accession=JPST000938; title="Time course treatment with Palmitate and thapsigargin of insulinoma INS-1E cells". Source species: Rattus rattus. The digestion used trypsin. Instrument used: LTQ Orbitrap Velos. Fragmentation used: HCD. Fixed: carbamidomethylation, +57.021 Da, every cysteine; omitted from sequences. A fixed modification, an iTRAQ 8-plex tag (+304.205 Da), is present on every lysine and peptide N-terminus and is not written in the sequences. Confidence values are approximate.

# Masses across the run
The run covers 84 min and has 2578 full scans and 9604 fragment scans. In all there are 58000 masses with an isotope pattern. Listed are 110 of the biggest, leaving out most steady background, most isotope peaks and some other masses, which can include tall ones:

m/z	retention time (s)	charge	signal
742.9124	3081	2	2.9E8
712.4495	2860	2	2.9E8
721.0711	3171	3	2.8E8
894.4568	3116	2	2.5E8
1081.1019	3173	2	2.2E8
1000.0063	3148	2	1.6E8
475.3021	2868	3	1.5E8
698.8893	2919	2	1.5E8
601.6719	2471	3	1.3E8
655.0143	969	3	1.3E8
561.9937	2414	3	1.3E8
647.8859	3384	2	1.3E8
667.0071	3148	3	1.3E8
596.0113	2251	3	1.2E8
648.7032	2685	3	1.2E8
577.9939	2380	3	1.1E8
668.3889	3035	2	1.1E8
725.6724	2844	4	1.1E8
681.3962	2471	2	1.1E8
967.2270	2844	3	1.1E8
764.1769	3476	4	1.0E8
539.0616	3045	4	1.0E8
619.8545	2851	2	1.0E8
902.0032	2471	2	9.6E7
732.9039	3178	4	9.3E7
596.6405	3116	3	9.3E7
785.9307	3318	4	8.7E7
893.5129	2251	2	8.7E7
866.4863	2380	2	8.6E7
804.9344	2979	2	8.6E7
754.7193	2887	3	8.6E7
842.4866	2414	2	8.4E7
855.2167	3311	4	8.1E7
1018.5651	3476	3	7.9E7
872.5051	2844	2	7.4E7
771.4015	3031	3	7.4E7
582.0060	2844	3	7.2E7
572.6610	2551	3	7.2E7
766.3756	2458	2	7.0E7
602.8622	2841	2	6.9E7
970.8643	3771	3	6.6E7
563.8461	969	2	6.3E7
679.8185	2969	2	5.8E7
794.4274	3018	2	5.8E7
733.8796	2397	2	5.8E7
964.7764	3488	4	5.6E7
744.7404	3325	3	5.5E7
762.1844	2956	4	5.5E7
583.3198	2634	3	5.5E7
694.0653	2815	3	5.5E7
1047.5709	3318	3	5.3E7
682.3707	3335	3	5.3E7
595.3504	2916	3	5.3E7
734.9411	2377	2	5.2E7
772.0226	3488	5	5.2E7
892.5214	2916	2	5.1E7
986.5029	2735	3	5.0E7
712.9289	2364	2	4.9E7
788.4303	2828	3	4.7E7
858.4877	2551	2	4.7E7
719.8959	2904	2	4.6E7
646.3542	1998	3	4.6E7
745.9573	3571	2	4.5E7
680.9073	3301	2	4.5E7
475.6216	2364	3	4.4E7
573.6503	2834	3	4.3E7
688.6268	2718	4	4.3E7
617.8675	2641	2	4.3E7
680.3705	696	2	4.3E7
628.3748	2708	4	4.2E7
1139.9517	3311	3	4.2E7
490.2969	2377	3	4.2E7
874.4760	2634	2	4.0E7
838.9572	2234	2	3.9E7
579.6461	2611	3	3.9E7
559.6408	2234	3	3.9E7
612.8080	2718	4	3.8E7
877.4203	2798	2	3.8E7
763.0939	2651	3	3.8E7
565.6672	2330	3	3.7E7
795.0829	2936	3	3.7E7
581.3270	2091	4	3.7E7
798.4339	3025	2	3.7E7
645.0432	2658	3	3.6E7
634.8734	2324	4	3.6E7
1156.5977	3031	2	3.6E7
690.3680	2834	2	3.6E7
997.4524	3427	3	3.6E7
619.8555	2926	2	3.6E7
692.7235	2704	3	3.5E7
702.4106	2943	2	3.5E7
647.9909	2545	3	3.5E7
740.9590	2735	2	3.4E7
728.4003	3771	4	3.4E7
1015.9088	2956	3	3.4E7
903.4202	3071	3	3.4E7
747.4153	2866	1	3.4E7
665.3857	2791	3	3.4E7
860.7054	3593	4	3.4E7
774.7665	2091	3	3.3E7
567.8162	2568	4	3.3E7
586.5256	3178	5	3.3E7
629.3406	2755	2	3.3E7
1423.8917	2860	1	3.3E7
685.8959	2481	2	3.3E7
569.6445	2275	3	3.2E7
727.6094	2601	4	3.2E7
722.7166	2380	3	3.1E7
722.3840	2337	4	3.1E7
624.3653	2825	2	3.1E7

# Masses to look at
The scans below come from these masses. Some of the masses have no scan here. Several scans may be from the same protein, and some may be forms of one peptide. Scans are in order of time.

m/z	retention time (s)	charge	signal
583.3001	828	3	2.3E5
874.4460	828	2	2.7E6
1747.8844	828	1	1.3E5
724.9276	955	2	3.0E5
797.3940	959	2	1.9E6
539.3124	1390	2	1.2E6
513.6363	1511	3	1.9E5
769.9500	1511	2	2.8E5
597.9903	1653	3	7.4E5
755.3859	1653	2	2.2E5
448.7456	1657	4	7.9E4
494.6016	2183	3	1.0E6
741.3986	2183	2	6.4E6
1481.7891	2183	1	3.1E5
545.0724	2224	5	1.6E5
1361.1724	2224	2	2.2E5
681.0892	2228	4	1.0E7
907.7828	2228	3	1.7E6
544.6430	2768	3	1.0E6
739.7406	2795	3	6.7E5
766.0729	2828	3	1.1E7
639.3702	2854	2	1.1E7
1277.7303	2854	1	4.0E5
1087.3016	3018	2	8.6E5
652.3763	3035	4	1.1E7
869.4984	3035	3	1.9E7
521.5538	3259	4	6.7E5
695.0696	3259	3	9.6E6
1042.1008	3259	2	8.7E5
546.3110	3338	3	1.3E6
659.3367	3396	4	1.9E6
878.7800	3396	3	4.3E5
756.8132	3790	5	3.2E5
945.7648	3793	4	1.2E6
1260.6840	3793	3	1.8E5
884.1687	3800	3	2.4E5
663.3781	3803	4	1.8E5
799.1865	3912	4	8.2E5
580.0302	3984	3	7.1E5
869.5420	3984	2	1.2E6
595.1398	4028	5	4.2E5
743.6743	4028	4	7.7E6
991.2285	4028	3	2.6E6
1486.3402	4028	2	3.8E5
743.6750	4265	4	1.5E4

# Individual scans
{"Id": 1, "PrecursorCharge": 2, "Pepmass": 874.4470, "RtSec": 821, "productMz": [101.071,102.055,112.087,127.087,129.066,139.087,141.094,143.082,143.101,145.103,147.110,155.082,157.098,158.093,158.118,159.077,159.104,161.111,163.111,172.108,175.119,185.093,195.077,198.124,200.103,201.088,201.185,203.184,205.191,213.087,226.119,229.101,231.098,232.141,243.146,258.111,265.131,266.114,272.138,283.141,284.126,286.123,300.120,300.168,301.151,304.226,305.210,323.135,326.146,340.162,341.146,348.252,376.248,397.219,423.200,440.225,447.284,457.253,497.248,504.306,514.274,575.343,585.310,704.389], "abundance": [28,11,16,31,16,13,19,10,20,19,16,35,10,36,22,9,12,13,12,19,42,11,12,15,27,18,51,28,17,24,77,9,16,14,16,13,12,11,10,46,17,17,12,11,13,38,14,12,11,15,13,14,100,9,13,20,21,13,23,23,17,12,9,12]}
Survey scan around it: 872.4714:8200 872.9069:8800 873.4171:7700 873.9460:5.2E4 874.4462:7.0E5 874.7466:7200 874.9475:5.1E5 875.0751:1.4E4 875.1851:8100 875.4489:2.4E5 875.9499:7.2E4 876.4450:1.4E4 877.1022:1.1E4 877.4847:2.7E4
Proposed peptide: AAGAETESAAAGPQGR
Reliability: firm, 99%
Source protein: Sedoheptulokinase (Shpk, A6HGI8, Rattus norvegicus)
Fragment matches:
  175.119 y1
  232.141 y2
  457.253 y4
  514.274 y5
  585.310 y6
  376.248 b1
  447.284 b2
  504.306 b3
  575.343 b4
  704.389 b5
  158.093 y1-NH3
  440.225 y4-NH3
  497.248 y5-NH3
  348.252 a1
  200.103 int. AGA
  226.119 int. AGP
  258.111 int. GAE
  283.141 int. GPQ
  301.151 int. SAAA
  340.162 int. GPQG
  101.071 immonium Q
  102.055 immonium E
  112.087 immonium R-NH3
  305.210 tag ion

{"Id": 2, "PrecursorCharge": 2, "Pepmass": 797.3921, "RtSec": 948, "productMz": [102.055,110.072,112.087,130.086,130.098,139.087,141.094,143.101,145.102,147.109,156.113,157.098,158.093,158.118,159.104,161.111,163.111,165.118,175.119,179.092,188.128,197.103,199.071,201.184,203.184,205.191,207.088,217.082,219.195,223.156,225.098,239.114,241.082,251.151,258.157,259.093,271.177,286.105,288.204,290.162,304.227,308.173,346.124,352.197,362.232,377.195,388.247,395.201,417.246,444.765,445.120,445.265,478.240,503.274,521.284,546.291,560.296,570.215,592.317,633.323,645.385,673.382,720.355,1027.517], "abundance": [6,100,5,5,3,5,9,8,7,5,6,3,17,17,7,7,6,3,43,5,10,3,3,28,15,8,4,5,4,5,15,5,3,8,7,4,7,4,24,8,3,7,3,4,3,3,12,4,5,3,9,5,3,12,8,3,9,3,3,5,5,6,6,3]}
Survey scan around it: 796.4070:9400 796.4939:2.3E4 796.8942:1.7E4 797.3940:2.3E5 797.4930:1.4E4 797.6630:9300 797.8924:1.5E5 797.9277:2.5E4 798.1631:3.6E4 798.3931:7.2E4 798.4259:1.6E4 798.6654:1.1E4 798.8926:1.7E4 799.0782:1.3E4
Proposed peptide: M(+15.99)DGLHSSEELR
Reliability: firm, 99%
Source protein: [histone H3]-lysine(36) N-trimethyltransferase (Setd2, A0A8I6AUV5, Rattus norvegicus)
Fragment matches:
  175.119 y1
  288.204 y2
  417.246 y3
  546.291 y4
  633.323 y5
  720.355 y6
  1027.517 y9
  158.093 y1-NH3
  271.177 y2-NH3
  503.274 b2-CH4SO
  560.296 b3-CH4SO
  673.382 b4-CH4SO
  308.173 int. GLH
  346.124 int. SEE
  395.201 int. GLHS
  102.055 immonium E
  110.072 immonium H
  112.087 immonium R-NH3

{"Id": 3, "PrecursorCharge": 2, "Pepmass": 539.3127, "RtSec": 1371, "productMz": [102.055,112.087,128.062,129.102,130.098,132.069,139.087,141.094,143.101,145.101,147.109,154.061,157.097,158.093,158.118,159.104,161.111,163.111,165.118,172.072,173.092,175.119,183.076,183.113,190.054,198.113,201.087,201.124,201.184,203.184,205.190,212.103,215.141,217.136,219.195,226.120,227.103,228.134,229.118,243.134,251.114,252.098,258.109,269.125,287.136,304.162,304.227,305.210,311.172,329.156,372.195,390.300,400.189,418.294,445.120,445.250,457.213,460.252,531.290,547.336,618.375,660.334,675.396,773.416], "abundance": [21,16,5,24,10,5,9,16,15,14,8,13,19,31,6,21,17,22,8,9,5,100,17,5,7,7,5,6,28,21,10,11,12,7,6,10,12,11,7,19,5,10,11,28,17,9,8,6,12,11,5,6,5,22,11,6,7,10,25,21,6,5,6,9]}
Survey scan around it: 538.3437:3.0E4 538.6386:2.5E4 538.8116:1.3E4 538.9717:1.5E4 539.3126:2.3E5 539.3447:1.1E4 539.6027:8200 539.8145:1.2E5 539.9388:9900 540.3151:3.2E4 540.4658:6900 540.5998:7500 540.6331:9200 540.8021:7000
Proposed peptide: LEAGVER
Reliability: firm, 99%
Source protein: KH domain-containing protein 3 (Khdc3, D3ZVV1, Rattus norvegicus)
Fragment matches:
  175.119 y1
  304.162 y2
  460.252 y4
  531.290 y5
  660.334 y6
  418.294 b1
  547.336 b2
  618.375 b3
  675.396 b4
  158.093 y1-NH3
  287.136 y2-NH3
  390.300 a1
  228.134 int. AGV
  258.109 int. EAG
  102.055 immonium E
  112.087 immonium R-NH3
  305.210 tag ion

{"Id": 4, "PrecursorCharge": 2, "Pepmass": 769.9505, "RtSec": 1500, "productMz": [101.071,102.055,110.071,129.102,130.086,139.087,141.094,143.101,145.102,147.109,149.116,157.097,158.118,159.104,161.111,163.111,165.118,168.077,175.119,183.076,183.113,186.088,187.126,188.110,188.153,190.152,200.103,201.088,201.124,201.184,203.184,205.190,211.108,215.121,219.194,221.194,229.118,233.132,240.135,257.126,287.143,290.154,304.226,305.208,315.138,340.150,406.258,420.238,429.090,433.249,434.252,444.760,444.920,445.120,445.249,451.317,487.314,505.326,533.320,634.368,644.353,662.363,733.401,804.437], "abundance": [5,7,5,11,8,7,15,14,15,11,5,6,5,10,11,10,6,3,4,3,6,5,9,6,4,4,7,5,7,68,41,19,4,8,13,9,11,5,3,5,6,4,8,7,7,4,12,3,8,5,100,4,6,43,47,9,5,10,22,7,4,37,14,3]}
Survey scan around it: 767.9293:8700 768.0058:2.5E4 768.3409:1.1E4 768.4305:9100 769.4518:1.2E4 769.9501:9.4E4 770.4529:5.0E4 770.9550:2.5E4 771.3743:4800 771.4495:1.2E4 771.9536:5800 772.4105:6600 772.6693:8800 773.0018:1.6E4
Proposed peptide: EVEAAQGVK
Reliability: firm, 99%
Source protein: Eukaryotic translation initiation factor 5B (Eif5b, B2GUV7, Rattus norvegicus)
Fragment matches:
  451.317 y1
  434.252 b1
  533.320 b2
  662.363 b3
  733.401 b4
  804.437 b5
  644.353 b3-H2O
  406.258 a1
  505.326 a2
  634.368 a3
  257.126 int. AQG
  101.071 immonium Q
  102.055 immonium E
  305.208 tag ion

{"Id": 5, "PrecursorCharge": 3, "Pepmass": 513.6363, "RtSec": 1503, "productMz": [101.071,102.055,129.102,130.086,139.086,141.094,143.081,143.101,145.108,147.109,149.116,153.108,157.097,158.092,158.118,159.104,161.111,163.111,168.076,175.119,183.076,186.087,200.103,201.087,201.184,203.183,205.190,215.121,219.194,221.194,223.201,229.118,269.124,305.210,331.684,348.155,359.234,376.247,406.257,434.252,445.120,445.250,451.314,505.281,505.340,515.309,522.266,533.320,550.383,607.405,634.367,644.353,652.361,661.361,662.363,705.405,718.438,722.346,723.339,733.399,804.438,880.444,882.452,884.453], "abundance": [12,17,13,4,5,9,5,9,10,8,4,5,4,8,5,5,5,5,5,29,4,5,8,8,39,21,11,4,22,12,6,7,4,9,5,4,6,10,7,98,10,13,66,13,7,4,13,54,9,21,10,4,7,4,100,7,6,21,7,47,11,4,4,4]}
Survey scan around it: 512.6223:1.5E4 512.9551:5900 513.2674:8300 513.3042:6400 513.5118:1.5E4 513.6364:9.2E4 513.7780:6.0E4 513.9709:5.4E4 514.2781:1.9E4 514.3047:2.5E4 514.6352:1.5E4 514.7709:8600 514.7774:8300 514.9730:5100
Same neutral mass as scan 4, at another charge and at about the same time. Shared peaks include that scan's b1, b2, b3, b4, b5 and y1.
Proposed peptide: EVEAAQGVK
Reliability: firm, 99%
Source protein: Eukaryotic translation initiation factor 5B (Eif5b, B2GUV7, Rattus norvegicus)
Fragment matches:
  451.314 y1
  550.383 y2
  607.405 y3
  434.252 b1
  533.320 b2
  662.363 b3
  733.399 b4
  804.438 b5
  718.438 y4-NH3
  515.309 b2-H2O
  644.353 b3-H2O
  406.257 a1
  634.367 a3
  705.405 a4
  129.102 int. GV-CO
  143.081 int. AA
  157.097 int. GV
  158.092 int. QG-CO
  183.076 int. EA-H2O
  186.087 int. QG
  200.103 int. AQ
  201.087 int. EA
  229.118 int. VE
  101.071 immonium Q
  102.055 immonium E
  305.210 tag ion

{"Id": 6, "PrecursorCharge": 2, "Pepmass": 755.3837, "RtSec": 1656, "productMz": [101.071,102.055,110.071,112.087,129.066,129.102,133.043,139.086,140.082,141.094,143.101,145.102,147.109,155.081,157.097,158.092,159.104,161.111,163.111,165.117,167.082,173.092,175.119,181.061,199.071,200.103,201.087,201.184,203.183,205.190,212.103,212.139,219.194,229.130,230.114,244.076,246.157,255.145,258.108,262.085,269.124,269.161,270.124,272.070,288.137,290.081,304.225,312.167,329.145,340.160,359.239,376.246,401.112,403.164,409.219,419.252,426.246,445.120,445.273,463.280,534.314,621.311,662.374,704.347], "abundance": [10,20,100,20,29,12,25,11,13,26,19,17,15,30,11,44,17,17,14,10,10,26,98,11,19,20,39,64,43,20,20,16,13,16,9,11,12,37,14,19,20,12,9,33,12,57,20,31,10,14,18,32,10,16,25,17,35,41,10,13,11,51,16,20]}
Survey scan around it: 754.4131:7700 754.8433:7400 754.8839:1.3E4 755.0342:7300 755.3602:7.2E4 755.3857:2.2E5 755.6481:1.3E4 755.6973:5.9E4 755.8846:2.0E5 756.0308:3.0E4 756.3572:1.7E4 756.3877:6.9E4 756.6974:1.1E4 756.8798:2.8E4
Proposed peptide: ASAAGAECELAR
Reliability: firm, 99%
Source protein: Unk zinc finger (Unk, D3ZV40, Rattus norvegicus)
Fragment matches:
  175.119 y1
  246.157 y2
  359.239 y3
  376.246 b1
  463.280 b2
  534.314 b3
  662.374 b5
  158.092 y1-NH3
  229.130 y2-NH3
  445.273 b2-H2O
  102.055 immonium E
  112.087 immonium R-NH3
  133.043 immonium C(cam)

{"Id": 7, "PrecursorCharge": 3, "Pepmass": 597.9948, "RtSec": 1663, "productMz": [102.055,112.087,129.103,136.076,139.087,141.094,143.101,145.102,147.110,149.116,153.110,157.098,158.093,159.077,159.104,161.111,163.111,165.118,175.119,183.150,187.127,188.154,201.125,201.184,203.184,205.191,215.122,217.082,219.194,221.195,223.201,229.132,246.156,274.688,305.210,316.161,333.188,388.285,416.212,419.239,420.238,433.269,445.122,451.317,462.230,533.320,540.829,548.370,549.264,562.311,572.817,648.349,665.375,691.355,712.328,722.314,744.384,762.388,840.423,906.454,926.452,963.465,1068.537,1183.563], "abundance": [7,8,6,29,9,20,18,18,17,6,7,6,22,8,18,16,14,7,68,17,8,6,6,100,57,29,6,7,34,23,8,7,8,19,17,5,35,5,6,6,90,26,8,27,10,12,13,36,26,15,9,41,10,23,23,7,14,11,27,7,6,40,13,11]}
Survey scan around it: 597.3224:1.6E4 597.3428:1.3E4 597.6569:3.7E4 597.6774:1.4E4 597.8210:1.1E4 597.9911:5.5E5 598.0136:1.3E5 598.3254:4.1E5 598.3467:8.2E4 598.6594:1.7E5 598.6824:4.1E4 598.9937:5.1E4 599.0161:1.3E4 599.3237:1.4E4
Proposed peptide: DLDKYSESAR
Reliability: firm, 99%
Source protein: Lysophosphatidylcholine acyltransferase 1 (Lpcat1, Q1HAQ0, Rattus norvegicus)
Fragment matches:
  175.119 y1
  246.156 y2
  333.188 y3
  462.230 y4
  549.264 y5
  712.328 y6
  572.817 y7²⁺
  420.238 b1
  533.320 b2
  648.349 b3
  540.829 b4²⁺
  158.093 y1-NH3
  229.132 y2-NH3
  316.161 y3-NH3
  102.055 immonium E
  112.087 immonium R-NH3
  136.076 immonium Y
  305.210 tag ion

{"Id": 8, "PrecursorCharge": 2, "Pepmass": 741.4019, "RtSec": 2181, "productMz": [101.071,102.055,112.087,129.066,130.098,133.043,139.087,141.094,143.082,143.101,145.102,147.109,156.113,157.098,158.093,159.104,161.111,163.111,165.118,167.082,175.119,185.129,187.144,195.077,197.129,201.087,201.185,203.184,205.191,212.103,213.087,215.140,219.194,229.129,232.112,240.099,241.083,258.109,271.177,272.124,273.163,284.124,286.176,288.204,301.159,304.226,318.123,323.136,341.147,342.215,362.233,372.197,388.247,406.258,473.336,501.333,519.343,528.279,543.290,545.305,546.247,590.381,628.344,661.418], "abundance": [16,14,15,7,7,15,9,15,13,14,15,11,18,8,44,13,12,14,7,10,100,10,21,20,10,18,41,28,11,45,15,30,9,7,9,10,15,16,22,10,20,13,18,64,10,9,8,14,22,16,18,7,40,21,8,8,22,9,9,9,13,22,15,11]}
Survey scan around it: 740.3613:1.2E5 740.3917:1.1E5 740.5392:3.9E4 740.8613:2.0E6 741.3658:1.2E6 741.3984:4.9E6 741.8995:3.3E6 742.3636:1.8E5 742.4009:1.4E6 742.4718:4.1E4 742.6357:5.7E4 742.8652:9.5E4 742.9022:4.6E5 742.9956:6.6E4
Proposed peptide: TLAAEM(+15.99)QELR
Reliability: firm, 99%
Source protein: Cell cycle and apoptosis regulator 2 (Ccar2, F1LM55, Rattus norvegicus)
Fragment matches:
  175.119 y1
  288.204 y2
  545.305 y4
  406.258 b1
  519.343 b2
  590.381 b3
  661.418 b4
  158.093 y1-NH3
  271.177 y2-NH3
  528.279 y4-NH3
  628.344 y5-CH4SO
  501.333 b2-H2O
  272.124 int. AAE
  101.071 immonium Q
  102.055 immonium E
  112.087 immonium R-NH3

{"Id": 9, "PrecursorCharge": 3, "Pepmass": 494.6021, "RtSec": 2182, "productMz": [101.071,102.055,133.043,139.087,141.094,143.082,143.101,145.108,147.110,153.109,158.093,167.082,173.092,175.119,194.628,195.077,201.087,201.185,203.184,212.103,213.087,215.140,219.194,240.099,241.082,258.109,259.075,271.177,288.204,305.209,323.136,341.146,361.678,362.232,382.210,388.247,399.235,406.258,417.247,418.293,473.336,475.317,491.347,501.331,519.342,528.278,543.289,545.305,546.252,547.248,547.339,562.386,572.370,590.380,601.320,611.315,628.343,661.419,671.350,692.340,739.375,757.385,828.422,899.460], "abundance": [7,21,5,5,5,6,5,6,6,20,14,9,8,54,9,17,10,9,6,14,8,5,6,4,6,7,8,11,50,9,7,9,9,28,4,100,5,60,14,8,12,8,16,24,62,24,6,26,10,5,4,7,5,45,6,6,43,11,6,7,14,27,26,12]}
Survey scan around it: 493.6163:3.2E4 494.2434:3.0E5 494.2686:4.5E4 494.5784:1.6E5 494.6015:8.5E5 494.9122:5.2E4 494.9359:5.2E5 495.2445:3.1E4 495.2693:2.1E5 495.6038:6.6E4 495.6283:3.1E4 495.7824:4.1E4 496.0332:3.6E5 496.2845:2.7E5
Same neutral mass as scan 8, at another charge and at about the same time. Shared peaks include that scan's b1, b2, b3, b4, y1, y2 and y4.
Proposed peptide: TLAAEM(+15.99)QELR
Reliability: firm, 99%
Source protein: Cell cycle and apoptosis regulator 2 (Ccar2, F1LM55, Rattus norvegicus)
Fragment matches:
  175.119 y1
  288.204 y2
  417.247 y3
  545.305 y4
  692.340 y5
  406.258 b1
  519.342 b2
  590.380 b3
  661.419 b4
  158.093 y1-NH3
  271.177 y2-NH3
  399.235 y3-H2O
  528.278 y4-NH3
  628.343 y5-CH4SO
  757.385 y6-CH4SO
  828.422 y7-CH4SO
  899.460 y8-CH4SO
  501.331 b2-H2O
  572.370 b3-H2O
  491.347 a2
  562.386 a3
  143.082 int. AA
  173.092 int. AE-CO
  201.087 int. AE
  240.099 int. QE-H2O
  258.109 int. QE
  101.071 immonium Q
  102.055 immonium E
  305.209 tag ion

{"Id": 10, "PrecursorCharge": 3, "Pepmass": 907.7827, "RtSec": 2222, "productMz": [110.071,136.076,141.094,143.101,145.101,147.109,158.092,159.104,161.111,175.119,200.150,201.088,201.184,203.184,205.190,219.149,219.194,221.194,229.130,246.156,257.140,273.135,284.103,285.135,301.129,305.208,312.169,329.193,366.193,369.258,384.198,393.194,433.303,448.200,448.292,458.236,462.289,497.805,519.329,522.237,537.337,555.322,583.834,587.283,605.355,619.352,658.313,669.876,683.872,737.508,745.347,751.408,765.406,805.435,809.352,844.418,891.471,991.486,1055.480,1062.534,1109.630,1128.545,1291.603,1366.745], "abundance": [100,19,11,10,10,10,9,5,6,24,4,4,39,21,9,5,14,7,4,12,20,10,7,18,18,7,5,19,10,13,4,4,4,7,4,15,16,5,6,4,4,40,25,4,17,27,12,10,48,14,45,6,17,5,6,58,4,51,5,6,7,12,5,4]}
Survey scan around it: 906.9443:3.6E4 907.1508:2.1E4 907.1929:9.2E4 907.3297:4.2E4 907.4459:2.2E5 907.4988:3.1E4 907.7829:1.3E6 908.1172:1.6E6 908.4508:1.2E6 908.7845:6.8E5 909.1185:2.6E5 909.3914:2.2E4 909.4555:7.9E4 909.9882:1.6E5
Proposed peptide: KGEADGAEYHFVSAEEM(+15.99)AR
Reliability: firm, 99%
Source protein: 55 kDa erythrocyte membrane protein (Mpp1, Q6F6B2, Rattus norvegicus)
Fragment matches:
  175.119 y1
  246.156 y2
  393.194 y3
  522.237 y4
  809.352 y7
  1055.480 y9
  737.508 b1
  369.258 b1²⁺
  462.289 b3²⁺
  497.805 b4²⁺
  1109.630 b5
  555.322 b5²⁺
  583.834 b6²⁺
  619.352 b7²⁺
  1366.745 b8
  683.872 b8²⁺
  765.406 b9²⁺
  158.092 y1-NH3
  229.130 y2-NH3
  329.193 y3-CH4SO
  458.236 y4-CH4SO
  587.283 y5-CH4SO
  658.313 y6-CH4SO
  745.347 y7-CH4SO
  844.418 y8-CH4SO
  991.486 y9-CH4SO
  1128.545 y10-CH4SO
  1291.603 y11-CH4SO
  201.088 int. EA
  257.140 int. HF-CO
  273.135 int. YH-CO
  285.135 int. HF
  301.129 int. YH
  384.198 int. HFV
  448.200 int. YHF
  110.071 immonium H
  136.076 immonium Y
  305.208 tag ion

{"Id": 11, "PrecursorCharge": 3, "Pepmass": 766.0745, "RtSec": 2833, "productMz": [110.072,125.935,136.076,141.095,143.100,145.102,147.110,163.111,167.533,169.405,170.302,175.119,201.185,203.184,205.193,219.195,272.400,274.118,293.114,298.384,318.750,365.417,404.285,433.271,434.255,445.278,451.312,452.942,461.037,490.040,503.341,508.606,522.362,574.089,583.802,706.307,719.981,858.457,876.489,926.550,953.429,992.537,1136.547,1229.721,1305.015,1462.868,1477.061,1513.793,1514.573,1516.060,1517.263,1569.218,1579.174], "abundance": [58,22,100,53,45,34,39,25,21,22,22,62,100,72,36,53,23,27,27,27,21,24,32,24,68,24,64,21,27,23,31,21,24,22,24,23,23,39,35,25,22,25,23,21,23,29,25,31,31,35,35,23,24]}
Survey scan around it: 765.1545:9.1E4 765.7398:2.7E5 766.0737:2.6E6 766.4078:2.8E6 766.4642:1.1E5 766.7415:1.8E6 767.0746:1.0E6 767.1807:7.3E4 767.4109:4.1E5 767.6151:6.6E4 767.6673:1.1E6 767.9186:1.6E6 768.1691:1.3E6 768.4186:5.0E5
Proposed peptide: unknown

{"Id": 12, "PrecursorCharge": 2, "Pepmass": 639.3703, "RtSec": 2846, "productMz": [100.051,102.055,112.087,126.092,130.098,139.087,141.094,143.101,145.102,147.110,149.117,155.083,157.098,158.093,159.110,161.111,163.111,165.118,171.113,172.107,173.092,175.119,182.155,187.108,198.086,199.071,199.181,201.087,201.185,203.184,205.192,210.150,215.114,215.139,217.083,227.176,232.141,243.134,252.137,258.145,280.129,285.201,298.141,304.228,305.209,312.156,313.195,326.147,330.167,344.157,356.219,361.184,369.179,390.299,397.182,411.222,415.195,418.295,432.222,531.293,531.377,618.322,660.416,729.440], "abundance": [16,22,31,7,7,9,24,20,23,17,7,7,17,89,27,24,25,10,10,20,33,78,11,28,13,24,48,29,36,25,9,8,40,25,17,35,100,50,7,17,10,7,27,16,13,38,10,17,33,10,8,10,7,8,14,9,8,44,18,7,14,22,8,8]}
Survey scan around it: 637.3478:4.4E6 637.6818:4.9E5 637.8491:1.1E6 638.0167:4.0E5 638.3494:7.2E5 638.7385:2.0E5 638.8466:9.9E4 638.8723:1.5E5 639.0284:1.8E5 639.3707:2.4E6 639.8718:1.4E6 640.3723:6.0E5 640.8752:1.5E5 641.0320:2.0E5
Proposed peptide: ILESVAEGR
Reliability: firm, 99%
Source protein: Probable ATP-dependent RNA helicase DDX41 (Ddx41, A6KAR2, Rattus norvegicus)
Fragment matches:
  175.119 y1
  232.141 y2
  361.184 y3
  432.222 y4
  531.293 y5
  618.322 y6
  418.295 b1
  531.377 b2
  660.416 b3
  158.093 y1-NH3
  215.114 y2-NH3
  344.157 y3-NH3
  415.195 y4-NH3
  729.440 b4-H2O
  390.299 a1
  258.145 int. SVA
  312.156 int. LES-H2O
  330.167 int. LES
  102.055 immonium E
  112.087 immonium R-NH3
  305.209 tag ion

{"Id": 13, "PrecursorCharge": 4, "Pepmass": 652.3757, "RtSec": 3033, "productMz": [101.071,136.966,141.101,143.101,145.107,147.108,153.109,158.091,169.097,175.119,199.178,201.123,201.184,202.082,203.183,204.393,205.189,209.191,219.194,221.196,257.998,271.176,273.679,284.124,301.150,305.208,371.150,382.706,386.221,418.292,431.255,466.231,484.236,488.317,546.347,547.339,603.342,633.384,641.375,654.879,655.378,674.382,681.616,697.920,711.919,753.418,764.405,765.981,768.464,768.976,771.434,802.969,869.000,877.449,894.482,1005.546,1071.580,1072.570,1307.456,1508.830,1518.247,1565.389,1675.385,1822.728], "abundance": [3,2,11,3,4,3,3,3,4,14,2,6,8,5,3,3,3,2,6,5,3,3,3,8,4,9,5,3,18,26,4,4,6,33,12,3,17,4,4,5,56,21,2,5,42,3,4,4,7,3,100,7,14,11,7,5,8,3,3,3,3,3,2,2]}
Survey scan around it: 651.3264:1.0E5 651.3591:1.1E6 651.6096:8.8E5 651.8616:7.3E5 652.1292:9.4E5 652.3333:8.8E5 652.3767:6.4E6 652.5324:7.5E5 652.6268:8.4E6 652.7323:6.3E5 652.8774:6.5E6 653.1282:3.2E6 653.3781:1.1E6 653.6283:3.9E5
Proposed peptide: LQSEDKIISNVPADSLIR
Reliability: firm, 99%
Source protein: Tyrosine-protein kinase BAZ1B (Baz1b, A6J0E2, Rattus norvegicus)
Fragment matches:
  175.119 y1
  488.317 y4
  603.342 y5
  674.382 y6
  771.434 y7
  386.221 y7²⁺
  1071.580 y10
  418.292 b1
  546.347 b2
  633.384 b3
  877.449 b5
  655.378 b6²⁺
  711.919 b7²⁺
  768.464 b8²⁺
  869.000 b10²⁺
  158.091 y1-NH3
  271.176 y2-NH3
  753.418 y7-H2O
  802.969 b9-H2O²⁺
  141.101 int. PA-CO
  169.097 int. PA
  201.123 int. IS
  202.082 int. SN
  284.124 int. PAD
  301.150 int. SNV
  371.150 int. PADS
  484.236 int. PADSL
  764.405 int. SEDK
  101.071 immonium Q
  305.208 tag ion
  768.976 b8²⁺ isotope
  1072.570 y10 isotope

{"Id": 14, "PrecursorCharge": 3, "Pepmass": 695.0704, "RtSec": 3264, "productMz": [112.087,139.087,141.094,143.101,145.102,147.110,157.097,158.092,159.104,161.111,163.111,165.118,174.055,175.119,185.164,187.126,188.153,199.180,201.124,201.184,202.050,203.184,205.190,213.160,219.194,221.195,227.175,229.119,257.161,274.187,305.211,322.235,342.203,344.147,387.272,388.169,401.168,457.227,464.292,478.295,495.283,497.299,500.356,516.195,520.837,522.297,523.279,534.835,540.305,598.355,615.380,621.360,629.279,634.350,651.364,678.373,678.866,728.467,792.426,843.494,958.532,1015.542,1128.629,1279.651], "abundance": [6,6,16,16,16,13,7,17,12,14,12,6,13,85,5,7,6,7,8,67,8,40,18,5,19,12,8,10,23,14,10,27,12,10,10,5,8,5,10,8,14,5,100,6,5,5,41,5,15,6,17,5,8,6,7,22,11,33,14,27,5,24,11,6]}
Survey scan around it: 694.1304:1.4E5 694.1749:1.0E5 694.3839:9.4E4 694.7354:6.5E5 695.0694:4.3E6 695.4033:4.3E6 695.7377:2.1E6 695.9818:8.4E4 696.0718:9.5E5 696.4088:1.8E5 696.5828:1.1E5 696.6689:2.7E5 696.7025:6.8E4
Proposed peptide: W(+31.99)KLGDDIDLIVR
Reliability: good, 90%
Source protein: Eukaryotic translation initiation factor 3 subunit D (Eif3d, Q6AYK8, Rattus norvegicus)
Fragment matches:
  175.119 y1
  274.187 y2
  387.272 y3
  500.356 y4
  615.380 y5
  728.467 y6
  843.494 y7
  1015.542 y9
  1128.629 y10
  523.279 b1
  478.295 b2²⁺
  534.835 b3²⁺
  678.373 b6²⁺
  792.426 b8²⁺
  158.092 y1-NH3
  257.161 y2-NH3
  598.355 y5-NH3
  495.283 a1
  185.164 int. IV-CO
  199.180 int. LI-CO
  201.124 int. DI-CO
  213.160 int. IV
  227.175 int. LI
  229.119 int. DI
  342.203 int. IDL
  344.147 int. DDI
  401.168 int. LGDD
  457.227 int. DIDL
  112.087 immonium R-NH3
  305.211 tag ion
  678.866 b6²⁺ isotope

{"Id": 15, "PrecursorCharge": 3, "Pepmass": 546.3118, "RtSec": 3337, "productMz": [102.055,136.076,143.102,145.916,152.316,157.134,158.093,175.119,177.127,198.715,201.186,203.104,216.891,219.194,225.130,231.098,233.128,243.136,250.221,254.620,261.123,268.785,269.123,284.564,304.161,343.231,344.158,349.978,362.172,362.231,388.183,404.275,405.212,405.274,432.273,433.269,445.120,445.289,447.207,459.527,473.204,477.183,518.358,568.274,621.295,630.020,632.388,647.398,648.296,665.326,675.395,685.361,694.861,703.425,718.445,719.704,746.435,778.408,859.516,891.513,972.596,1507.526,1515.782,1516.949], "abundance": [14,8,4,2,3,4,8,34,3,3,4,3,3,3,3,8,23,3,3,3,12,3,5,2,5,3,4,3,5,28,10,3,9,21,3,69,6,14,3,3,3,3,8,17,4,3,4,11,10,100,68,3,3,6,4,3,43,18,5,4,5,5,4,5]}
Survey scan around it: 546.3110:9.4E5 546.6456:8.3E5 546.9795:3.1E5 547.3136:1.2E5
Proposed peptide: GALEALLPYTER
Reliability: firm, 99%
Source protein: Transducin beta-like protein 3 (Tbl3, Q5U2W5, Rattus norvegicus)
Fragment matches:
  175.119 y1
  304.161 y2
  405.212 y3
  203.104 y3²⁺
  568.274 y4
  665.326 y5
  778.408 y6
  362.231 b1
  433.269 b2
  675.395 b4
  746.435 b5
  859.516 b6
  972.596 b7
  158.093 y1-NH3
  388.183 y3-NH3
  648.296 y5-NH3
  405.274 a2
  518.358 a3
  647.398 a4
  718.445 a5
  231.098 int. TE
  233.128 int. PY-CO
  243.136 int. LE
  261.123 int. PY
  344.158 int. PYT-H2O
  362.172 int. PYT
  102.055 immonium E
  136.076 immonium Y

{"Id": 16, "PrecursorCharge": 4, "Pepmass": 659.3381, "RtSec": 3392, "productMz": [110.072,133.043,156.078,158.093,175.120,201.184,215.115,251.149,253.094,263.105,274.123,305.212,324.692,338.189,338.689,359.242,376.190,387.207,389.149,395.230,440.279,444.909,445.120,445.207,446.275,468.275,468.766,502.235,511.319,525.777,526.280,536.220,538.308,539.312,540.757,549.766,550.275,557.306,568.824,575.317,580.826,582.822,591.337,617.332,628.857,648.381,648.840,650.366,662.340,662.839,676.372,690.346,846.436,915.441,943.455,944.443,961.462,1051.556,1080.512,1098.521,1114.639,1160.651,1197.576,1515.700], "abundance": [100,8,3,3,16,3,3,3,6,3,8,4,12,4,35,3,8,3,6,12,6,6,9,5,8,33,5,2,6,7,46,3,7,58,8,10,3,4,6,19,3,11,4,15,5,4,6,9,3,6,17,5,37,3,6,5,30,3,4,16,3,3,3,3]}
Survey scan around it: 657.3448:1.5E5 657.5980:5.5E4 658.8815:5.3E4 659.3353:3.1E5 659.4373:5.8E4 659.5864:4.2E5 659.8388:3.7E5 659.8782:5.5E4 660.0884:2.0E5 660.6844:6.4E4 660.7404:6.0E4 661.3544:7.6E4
Proposed peptide: YAHLFDLCLVHN(+0.98)GVDETLGR
Reliability: firm, 99%
Source protein: 55 kDa erythrocyte membrane protein (Mpp1, Q6F6B2, Rattus norvegicus)
Fragment matches:
  175.120 y1
  446.275 y4
  575.317 y5
  690.346 y6
  846.436 y8
  961.462 y9
  1098.521 y10
  549.766 y10²⁺
  1197.576 y11
  468.275 b1
  539.312 b2
  676.372 b3
  338.689 b3²⁺
  395.230 b4²⁺
  468.766 b5²⁺
  1051.556 b6
  526.280 b6²⁺
  582.822 b7²⁺
  662.839 b8²⁺
  158.093 y1-NH3
  215.115 y2-NH3
  557.306 y5-H2O
  943.455 y9-H2O
  944.443 y9-NH3
  1080.512 y10-H2O
  540.757 y10-H2O²⁺
  440.279 a1
  511.319 a2
  648.381 a3
  251.149 int. HL
  253.094 int. HN(+0.98)
  263.105 int. FD
  274.123 int. LC
  376.190 int. LFD
  387.207 int. LCL
  389.149 int. DLC
  502.235 int. DLCL
  536.220 int. FDLC
  110.072 immonium H
  133.043 immonium C(cam)
  305.212 tag ion
  550.275 y10²⁺ isotope

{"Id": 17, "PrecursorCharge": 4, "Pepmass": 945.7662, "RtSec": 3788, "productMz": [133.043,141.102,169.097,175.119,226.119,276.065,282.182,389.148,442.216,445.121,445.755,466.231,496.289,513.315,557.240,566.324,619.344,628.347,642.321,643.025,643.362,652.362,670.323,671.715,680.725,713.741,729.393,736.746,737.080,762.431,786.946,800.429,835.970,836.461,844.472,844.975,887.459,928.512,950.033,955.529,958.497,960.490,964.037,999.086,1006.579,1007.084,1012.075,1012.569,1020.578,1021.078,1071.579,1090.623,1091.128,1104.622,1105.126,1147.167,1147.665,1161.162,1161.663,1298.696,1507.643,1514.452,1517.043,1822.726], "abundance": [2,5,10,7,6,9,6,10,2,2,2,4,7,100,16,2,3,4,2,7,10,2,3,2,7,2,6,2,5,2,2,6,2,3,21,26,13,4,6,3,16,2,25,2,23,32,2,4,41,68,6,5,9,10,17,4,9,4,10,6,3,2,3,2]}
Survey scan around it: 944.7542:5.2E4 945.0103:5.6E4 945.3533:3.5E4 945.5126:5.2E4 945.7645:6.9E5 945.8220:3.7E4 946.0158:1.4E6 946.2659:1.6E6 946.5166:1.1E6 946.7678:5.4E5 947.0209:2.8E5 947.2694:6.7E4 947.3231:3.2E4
Proposed peptide: RATEQLQTALRDPAALPALCDLLASATDPQIR
Reliability: firm, 99%
Source protein: Importin 4 (Predicted), isoform CRA_b (Ipo4, A6KH24, Rattus norvegicus)
Fragment matches:
  175.119 y1
  513.315 y4
  628.347 y5
  729.393 y6
  800.429 y7
  887.459 y8
  958.497 y9
  1071.579 y10
  762.431 b4
  445.755 b5²⁺
  566.324 b7²⁺
  652.362 b9²⁺
  786.946 b11²⁺
  844.472 b12²⁺
  928.512 b14²⁺
  619.344 b14³⁺
  964.037 b15²⁺
  643.025 b15³⁺
  1020.578 b16²⁺
  680.725 b16³⁺
  1104.622 b18²⁺
  736.746 b18³⁺
  1161.162 b19²⁺
  1298.696 b21²⁺
  496.289 y4-NH3
  643.362 b9-H2O²⁺
  835.970 b12-NH3²⁺
  955.529 b15-NH3²⁺
  1012.075 b16-NH3²⁺
  141.102 int. PA-CO
  169.097 int. PA
  226.119 int. PQ
  276.065 int. CD
  282.182 int. ALP
  389.148 int. LCD
  442.216 int. PALC
  557.240 int. PALCD
  670.323 int. PALCDL
  133.043 immonium C(cam)
  737.080 b18³⁺ isotope
  836.461 b12-NH3²⁺ isotope
  844.975 b12²⁺ isotope
  1012.569 b16-NH3²⁺ isotope
  1021.078 b16²⁺ isotope
  1105.126 b18²⁺ isotope
  1161.663 b19²⁺ isotope

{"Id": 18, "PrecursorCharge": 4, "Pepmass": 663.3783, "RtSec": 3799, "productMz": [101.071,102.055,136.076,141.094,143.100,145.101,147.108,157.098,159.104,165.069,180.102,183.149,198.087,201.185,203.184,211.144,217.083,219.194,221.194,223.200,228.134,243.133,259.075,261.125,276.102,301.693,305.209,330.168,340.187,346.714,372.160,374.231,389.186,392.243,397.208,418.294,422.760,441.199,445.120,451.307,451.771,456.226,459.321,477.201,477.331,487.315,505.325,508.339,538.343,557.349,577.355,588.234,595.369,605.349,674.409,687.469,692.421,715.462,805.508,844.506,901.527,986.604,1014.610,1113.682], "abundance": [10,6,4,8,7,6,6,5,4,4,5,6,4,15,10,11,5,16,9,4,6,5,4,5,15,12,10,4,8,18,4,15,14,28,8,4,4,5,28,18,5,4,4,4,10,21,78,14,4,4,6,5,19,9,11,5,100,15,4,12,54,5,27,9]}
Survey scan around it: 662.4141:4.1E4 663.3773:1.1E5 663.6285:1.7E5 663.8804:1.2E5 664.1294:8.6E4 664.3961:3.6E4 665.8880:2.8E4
Proposed peptide: SIPLEGLVQSELM(+15.99)QLPSGK
Reliability: firm, 99%
Source protein: Phenylalanine--tRNA ligase alpha subunit (Farsa, Q505J8, Rattus norvegicus)
Fragment matches:
  508.339 y2
  595.369 y3
  692.421 y4
  346.714 y4²⁺
  805.508 y5
  392.243 b1
  505.325 b2
  715.462 b4
  844.506 b5
  901.527 b6
  1014.610 b7
  1113.682 b8
  577.355 y3-H2O
  674.409 y4-H2O
  487.315 b2-H2O
  477.331 a2
  687.469 a4
  986.604 a7
  183.149 int. IP-CO
  211.144 int. IP
  217.083 int. SE
  228.134 int. VQ
  243.133 int. LE
  261.125 int. LM(+15.99)
  276.102 int. M(+15.99)Q
  330.168 int. SEL
  340.187 int. PLE
  389.186 int. LM(+15.99)Q
  397.208 int. PLEG
  477.201 int. SELM(+15.99)
  101.071 immonium Q
  102.055 immonium E
  305.209 tag ion

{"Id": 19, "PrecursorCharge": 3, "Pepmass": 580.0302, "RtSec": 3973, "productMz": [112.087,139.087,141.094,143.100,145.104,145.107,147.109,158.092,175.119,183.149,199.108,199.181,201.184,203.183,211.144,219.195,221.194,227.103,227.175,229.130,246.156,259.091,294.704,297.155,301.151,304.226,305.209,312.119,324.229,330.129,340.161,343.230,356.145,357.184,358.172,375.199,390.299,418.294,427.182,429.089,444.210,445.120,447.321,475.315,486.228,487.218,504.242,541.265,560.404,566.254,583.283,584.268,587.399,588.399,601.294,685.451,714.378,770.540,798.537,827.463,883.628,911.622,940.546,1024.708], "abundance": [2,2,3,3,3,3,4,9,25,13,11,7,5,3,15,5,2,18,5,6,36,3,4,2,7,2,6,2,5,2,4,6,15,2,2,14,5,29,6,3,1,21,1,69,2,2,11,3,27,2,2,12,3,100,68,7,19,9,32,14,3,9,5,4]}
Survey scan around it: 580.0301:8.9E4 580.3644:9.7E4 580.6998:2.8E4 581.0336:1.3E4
Proposed peptide: LGLPLLLLPEEAR
Reliability: firm, 99%
Source protein: tRNA-splicing endonuclease subunit Sen34 (Tsen34, A0ABK0L8H2, Rattus norvegicus)
Fragment matches:
  175.119 y1
  246.156 y2
  375.199 y3
  504.242 y4
  601.294 y5
  301.151 y5²⁺
  714.378 y6
  827.463 y7
  940.546 y8
  418.294 b1
  475.315 b2
  588.399 b3
  685.451 b4
  798.537 b5
  911.622 b6
  1024.708 b7
  158.092 y1-NH3
  229.130 y2-NH3
  357.184 y3-H2O
  358.172 y3-NH3
  486.228 y4-H2O
  487.218 y4-NH3
  583.283 y5-H2O
  584.268 y5-NH3
  390.299 a1
  447.321 a2
  560.404 a3
  770.540 a5
  883.628 a6
  183.149 int. LP-CO
  199.108 int. PE-CO
  199.181 int. LL-CO
  211.144 int. LP
  227.103 int. PE
  227.175 int. LL
  259.091 int. EE
  312.119 int. EEA-H2O
  324.229 int. LPL
  330.129 int. EEA
  356.145 int. PEE
  427.182 int. PEEA
  112.087 immonium R-NH3
  305.209 tag ion

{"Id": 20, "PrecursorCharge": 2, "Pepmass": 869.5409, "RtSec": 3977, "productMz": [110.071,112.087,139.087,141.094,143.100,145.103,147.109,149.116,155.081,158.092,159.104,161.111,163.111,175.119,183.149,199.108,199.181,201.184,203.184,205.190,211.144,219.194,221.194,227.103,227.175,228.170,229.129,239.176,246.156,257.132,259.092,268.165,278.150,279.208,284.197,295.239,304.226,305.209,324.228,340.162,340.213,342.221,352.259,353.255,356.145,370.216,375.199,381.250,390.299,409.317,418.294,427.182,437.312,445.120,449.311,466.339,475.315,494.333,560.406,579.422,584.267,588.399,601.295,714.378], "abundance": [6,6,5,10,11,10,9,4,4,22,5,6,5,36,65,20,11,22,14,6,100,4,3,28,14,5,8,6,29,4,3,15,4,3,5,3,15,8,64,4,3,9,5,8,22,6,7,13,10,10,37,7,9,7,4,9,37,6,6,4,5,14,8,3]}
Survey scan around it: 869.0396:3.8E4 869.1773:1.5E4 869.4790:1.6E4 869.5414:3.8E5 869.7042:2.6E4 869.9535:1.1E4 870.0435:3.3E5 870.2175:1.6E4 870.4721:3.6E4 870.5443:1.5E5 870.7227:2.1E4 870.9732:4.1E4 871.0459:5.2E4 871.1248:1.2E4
The same neutral mass as scan 19, in a different charge state and at about the same time. Recurring here: scan 19's b1, b2, b3, y1, y2, y3, y5 and y6.
Proposed peptide: LGLPLLLLPEEAR
Reliability: firm, 99%
Source protein: tRNA-splicing endonuclease subunit Sen34 (Tsen34, A0ABK0L8H2, Rattus norvegicus)
Fragment matches:
  175.119 y1
  246.156 y2
  375.199 y3
  601.295 y5
  714.378 y6
  418.294 b1
  475.315 b2
  588.399 b3
  158.092 y1-NH3
  229.129 y2-NH3
  584.267 y5-NH3
  390.299 a1
  560.406 a3
  268.165 int. GLP
  324.228 int. LPL
  356.145 int. PEE
  381.250 int. GLPL
  427.182 int. PEEA
  437.312 int. LPLL
  112.087 immonium R-NH3
  305.209 tag ion

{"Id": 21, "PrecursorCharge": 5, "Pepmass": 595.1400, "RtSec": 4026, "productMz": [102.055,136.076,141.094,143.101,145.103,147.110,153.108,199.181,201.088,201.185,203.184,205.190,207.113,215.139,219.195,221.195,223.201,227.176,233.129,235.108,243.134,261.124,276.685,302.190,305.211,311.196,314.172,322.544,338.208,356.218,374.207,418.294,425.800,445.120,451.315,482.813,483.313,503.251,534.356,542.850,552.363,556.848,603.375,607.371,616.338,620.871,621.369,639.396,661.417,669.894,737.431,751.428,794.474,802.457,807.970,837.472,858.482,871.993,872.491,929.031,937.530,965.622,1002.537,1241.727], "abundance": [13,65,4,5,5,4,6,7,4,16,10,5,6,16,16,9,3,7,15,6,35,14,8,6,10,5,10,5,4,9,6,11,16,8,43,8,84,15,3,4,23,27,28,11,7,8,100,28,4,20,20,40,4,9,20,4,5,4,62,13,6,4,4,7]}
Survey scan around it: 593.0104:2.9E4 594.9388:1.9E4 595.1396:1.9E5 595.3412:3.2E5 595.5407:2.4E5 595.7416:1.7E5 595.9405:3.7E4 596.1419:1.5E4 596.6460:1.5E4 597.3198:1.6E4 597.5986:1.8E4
Proposed peptide: LKDFEPYLEILEAYSTK
Reliability: firm, 99%
Source protein: Sphingosine-1-phosphate lyase 1 (Sgpl1, Q8CHN6, Rattus norvegicus)
Fragment matches:
  451.315 y1
  552.363 y2
  276.685 y2²⁺
  639.396 y3
  802.457 y4
  1002.537 y6
  418.294 b1
  425.800 b2²⁺
  965.622 b3
  483.313 b3²⁺
  556.848 b4²⁺
  1241.727 b5
  621.369 b5²⁺
  669.894 b6²⁺
  751.428 b7²⁺
  807.970 b8²⁺
  872.491 b9²⁺
  929.031 b10²⁺
  534.356 y2-H2O
  311.196 y3-H2O²⁺
  199.181 int. IL-CO
  201.088 int. EA
  207.113 int. AY-CO
  215.139 int. LE-CO
  227.176 int. IL
  233.129 int. PY-CO
  235.108 int. AY
  243.134 int. LE
  261.124 int. PY
  314.172 int. LEA
  338.208 int. LEI-H2O
  356.218 int. LEI
  374.207 int. PYL
  503.251 int. EPYL
  616.338 int. PYLEI
  102.055 immonium E
  136.076 immonium Y
  305.211 tag ion

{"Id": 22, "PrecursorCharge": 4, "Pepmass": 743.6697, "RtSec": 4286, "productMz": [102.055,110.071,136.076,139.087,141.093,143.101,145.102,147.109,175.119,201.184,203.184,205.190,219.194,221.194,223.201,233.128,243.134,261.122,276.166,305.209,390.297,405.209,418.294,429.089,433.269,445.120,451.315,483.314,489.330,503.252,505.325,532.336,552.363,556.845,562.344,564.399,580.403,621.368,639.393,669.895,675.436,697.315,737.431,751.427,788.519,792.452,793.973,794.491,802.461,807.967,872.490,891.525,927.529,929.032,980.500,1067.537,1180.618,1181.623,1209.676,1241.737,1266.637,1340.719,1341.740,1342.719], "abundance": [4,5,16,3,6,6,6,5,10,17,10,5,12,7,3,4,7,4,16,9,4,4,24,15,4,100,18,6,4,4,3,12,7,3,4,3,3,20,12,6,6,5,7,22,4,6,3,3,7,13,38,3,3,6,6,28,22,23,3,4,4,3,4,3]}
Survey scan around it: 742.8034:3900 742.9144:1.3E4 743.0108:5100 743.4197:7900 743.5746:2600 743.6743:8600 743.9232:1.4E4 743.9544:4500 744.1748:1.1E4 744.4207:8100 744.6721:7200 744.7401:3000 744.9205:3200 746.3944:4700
Same neutral mass as scan 21, at another charge, but 4 min later. Recurring here: scan 21's b7²⁺, b8²⁺, b9²⁺, b10²⁺, y1, y2, y3 and y4.
Proposed peptide: LKDFEPYLEILEAYSTK
Reliability: firm, 99%
Source protein: Sphingosine-1-phosphate lyase 1 (Sgpl1, Q8CHN6, Rattus norvegicus)
Fragment matches:
  451.315 y1
  552.363 y2
  639.393 y3
  802.461 y4
  418.294 b1
  483.314 b3²⁺
  556.845 b4²⁺
  1241.737 b5
  621.368 b5²⁺
  669.895 b6²⁺
  751.427 b7²⁺
  807.967 b8²⁺
  872.490 b9²⁺
  929.032 b10²⁺
  1340.719 y9-NH3
  390.297 a1
  503.252 int. EPYL
  102.055 immonium E
  136.076 immonium Y
  305.209 tag ion
  1341.740 y9-NH3 isotope
Looks chimeric with: ISGLIYEETR (2+), giving y1 175.119, y2 276.166, y3 405.209, b2 505.325, b3 562.344, b4 675.436, y5 697.315, b5 788.519, y8 980.500, y9 1067.537, b8 1209.676

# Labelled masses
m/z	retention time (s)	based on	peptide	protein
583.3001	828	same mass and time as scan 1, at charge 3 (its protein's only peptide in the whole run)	AAGAETESAAAGPQGR	Shpk (rests on one peptide)
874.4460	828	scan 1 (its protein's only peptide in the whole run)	AAGAETESAAAGPQGR	Shpk (rests on one peptide)
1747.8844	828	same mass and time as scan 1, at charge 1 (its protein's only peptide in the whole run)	AAGAETESAAAGPQGR	Shpk (rests on one peptide)
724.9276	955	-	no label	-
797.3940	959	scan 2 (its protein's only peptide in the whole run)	M(+15.99)DGLHSSEELR	Setd2 (rests on one peptide)
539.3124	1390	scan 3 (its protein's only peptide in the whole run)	LEAGVER	Khdc3 (rests on one peptide)
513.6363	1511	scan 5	EVEAAQGVK	Eif5b
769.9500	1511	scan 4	EVEAAQGVK	Eif5b
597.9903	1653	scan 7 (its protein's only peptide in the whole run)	DLDKYSESAR	Lpcat1 (rests on one peptide)
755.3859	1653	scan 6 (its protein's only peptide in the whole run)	ASAAGAECELAR	Unk (rests on one peptide)
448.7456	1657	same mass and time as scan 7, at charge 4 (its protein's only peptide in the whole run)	DLDKYSESAR	Lpcat1 (rests on one peptide)
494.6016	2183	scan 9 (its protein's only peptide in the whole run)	TLAAEM(+15.99)QELR	Ccar2 (rests on one peptide)
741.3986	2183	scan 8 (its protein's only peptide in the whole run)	TLAAEM(+15.99)QELR	Ccar2 (rests on one peptide)
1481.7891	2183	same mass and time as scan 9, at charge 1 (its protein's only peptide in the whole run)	TLAAEM(+15.99)QELR	Ccar2 (rests on one peptide)
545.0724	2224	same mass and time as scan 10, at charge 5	KGEADGAEYHFVSAEEM(+15.99)AR	Mpp1
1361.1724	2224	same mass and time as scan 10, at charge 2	KGEADGAEYHFVSAEEM(+15.99)AR	Mpp1
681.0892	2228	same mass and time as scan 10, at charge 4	KGEADGAEYHFVSAEEM(+15.99)AR	Mpp1
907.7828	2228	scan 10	KGEADGAEYHFVSAEEM(+15.99)AR	Mpp1
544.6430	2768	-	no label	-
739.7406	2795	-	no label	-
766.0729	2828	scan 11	no label	-
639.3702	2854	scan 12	ILESVAEGR	Ddx41
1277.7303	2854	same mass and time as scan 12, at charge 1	ILESVAEGR	Ddx41
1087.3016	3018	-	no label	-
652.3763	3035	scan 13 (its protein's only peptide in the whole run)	LQSEDKIISNVPADSLIR	Baz1b (rests on one peptide)
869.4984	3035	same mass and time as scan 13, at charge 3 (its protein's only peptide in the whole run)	LQSEDKIISNVPADSLIR	Baz1b (rests on one peptide)
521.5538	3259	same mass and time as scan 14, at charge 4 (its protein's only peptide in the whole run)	W(+31.99)KLGDDIDLIVR	Eif3d (rests on one peptide)
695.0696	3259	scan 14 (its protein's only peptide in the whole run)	W(+31.99)KLGDDIDLIVR	Eif3d (rests on one peptide)
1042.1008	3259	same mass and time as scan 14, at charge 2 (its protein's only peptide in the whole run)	W(+31.99)KLGDDIDLIVR	Eif3d (rests on one peptide)
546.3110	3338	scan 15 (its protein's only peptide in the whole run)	GALEALLPYTER	Tbl3 (rests on one peptide)
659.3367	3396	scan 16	YAHLFDLCLVHN(+0.98)GVDETLGR	Mpp1
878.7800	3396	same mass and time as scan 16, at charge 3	YAHLFDLCLVHN(+0.98)GVDETLGR	Mpp1
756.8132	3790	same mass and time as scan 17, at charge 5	RATEQLQTALRDPAALPALCDLLASATDPQIR	Ipo4
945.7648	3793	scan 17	RATEQLQTALRDPAALPALCDLLASATDPQIR	Ipo4
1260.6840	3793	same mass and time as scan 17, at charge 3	RATEQLQTALRDPAALPALCDLLASATDPQIR	Ipo4
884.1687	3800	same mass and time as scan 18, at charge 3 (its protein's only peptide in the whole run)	SIPLEGLVQSELM(+15.99)QLPSGK	Farsa (rests on one peptide)
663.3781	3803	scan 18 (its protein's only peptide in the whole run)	SIPLEGLVQSELM(+15.99)QLPSGK	Farsa (rests on one peptide)
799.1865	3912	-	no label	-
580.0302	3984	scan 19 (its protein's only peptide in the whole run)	LGLPLLLLPEEAR	Tsen34 (rests on one peptide)
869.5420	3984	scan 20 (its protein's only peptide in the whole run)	LGLPLLLLPEEAR	Tsen34 (rests on one peptide)
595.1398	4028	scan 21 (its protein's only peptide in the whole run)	LKDFEPYLEILEAYSTK	Sgpl1 (rests on one peptide)
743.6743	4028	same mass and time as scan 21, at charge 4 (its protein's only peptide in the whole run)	LKDFEPYLEILEAYSTK	Sgpl1 (rests on one peptide)
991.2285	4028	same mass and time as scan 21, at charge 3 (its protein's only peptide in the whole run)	LKDFEPYLEILEAYSTK	Sgpl1 (rests on one peptide)
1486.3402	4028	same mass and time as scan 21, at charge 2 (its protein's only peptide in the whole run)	LKDFEPYLEILEAYSTK	Sgpl1 (rests on one peptide)
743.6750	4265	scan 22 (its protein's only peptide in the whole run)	LKDFEPYLEILEAYSTK	Sgpl1 (rests on one peptide)

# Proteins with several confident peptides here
- Scans 10 and 16: 2 peptides of 55 kDa erythrocyte membrane protein (Mpp1, Q6F6B2, Rattus norvegicus). These scans cover residues 324-342 and 427-446 of its 467 residues.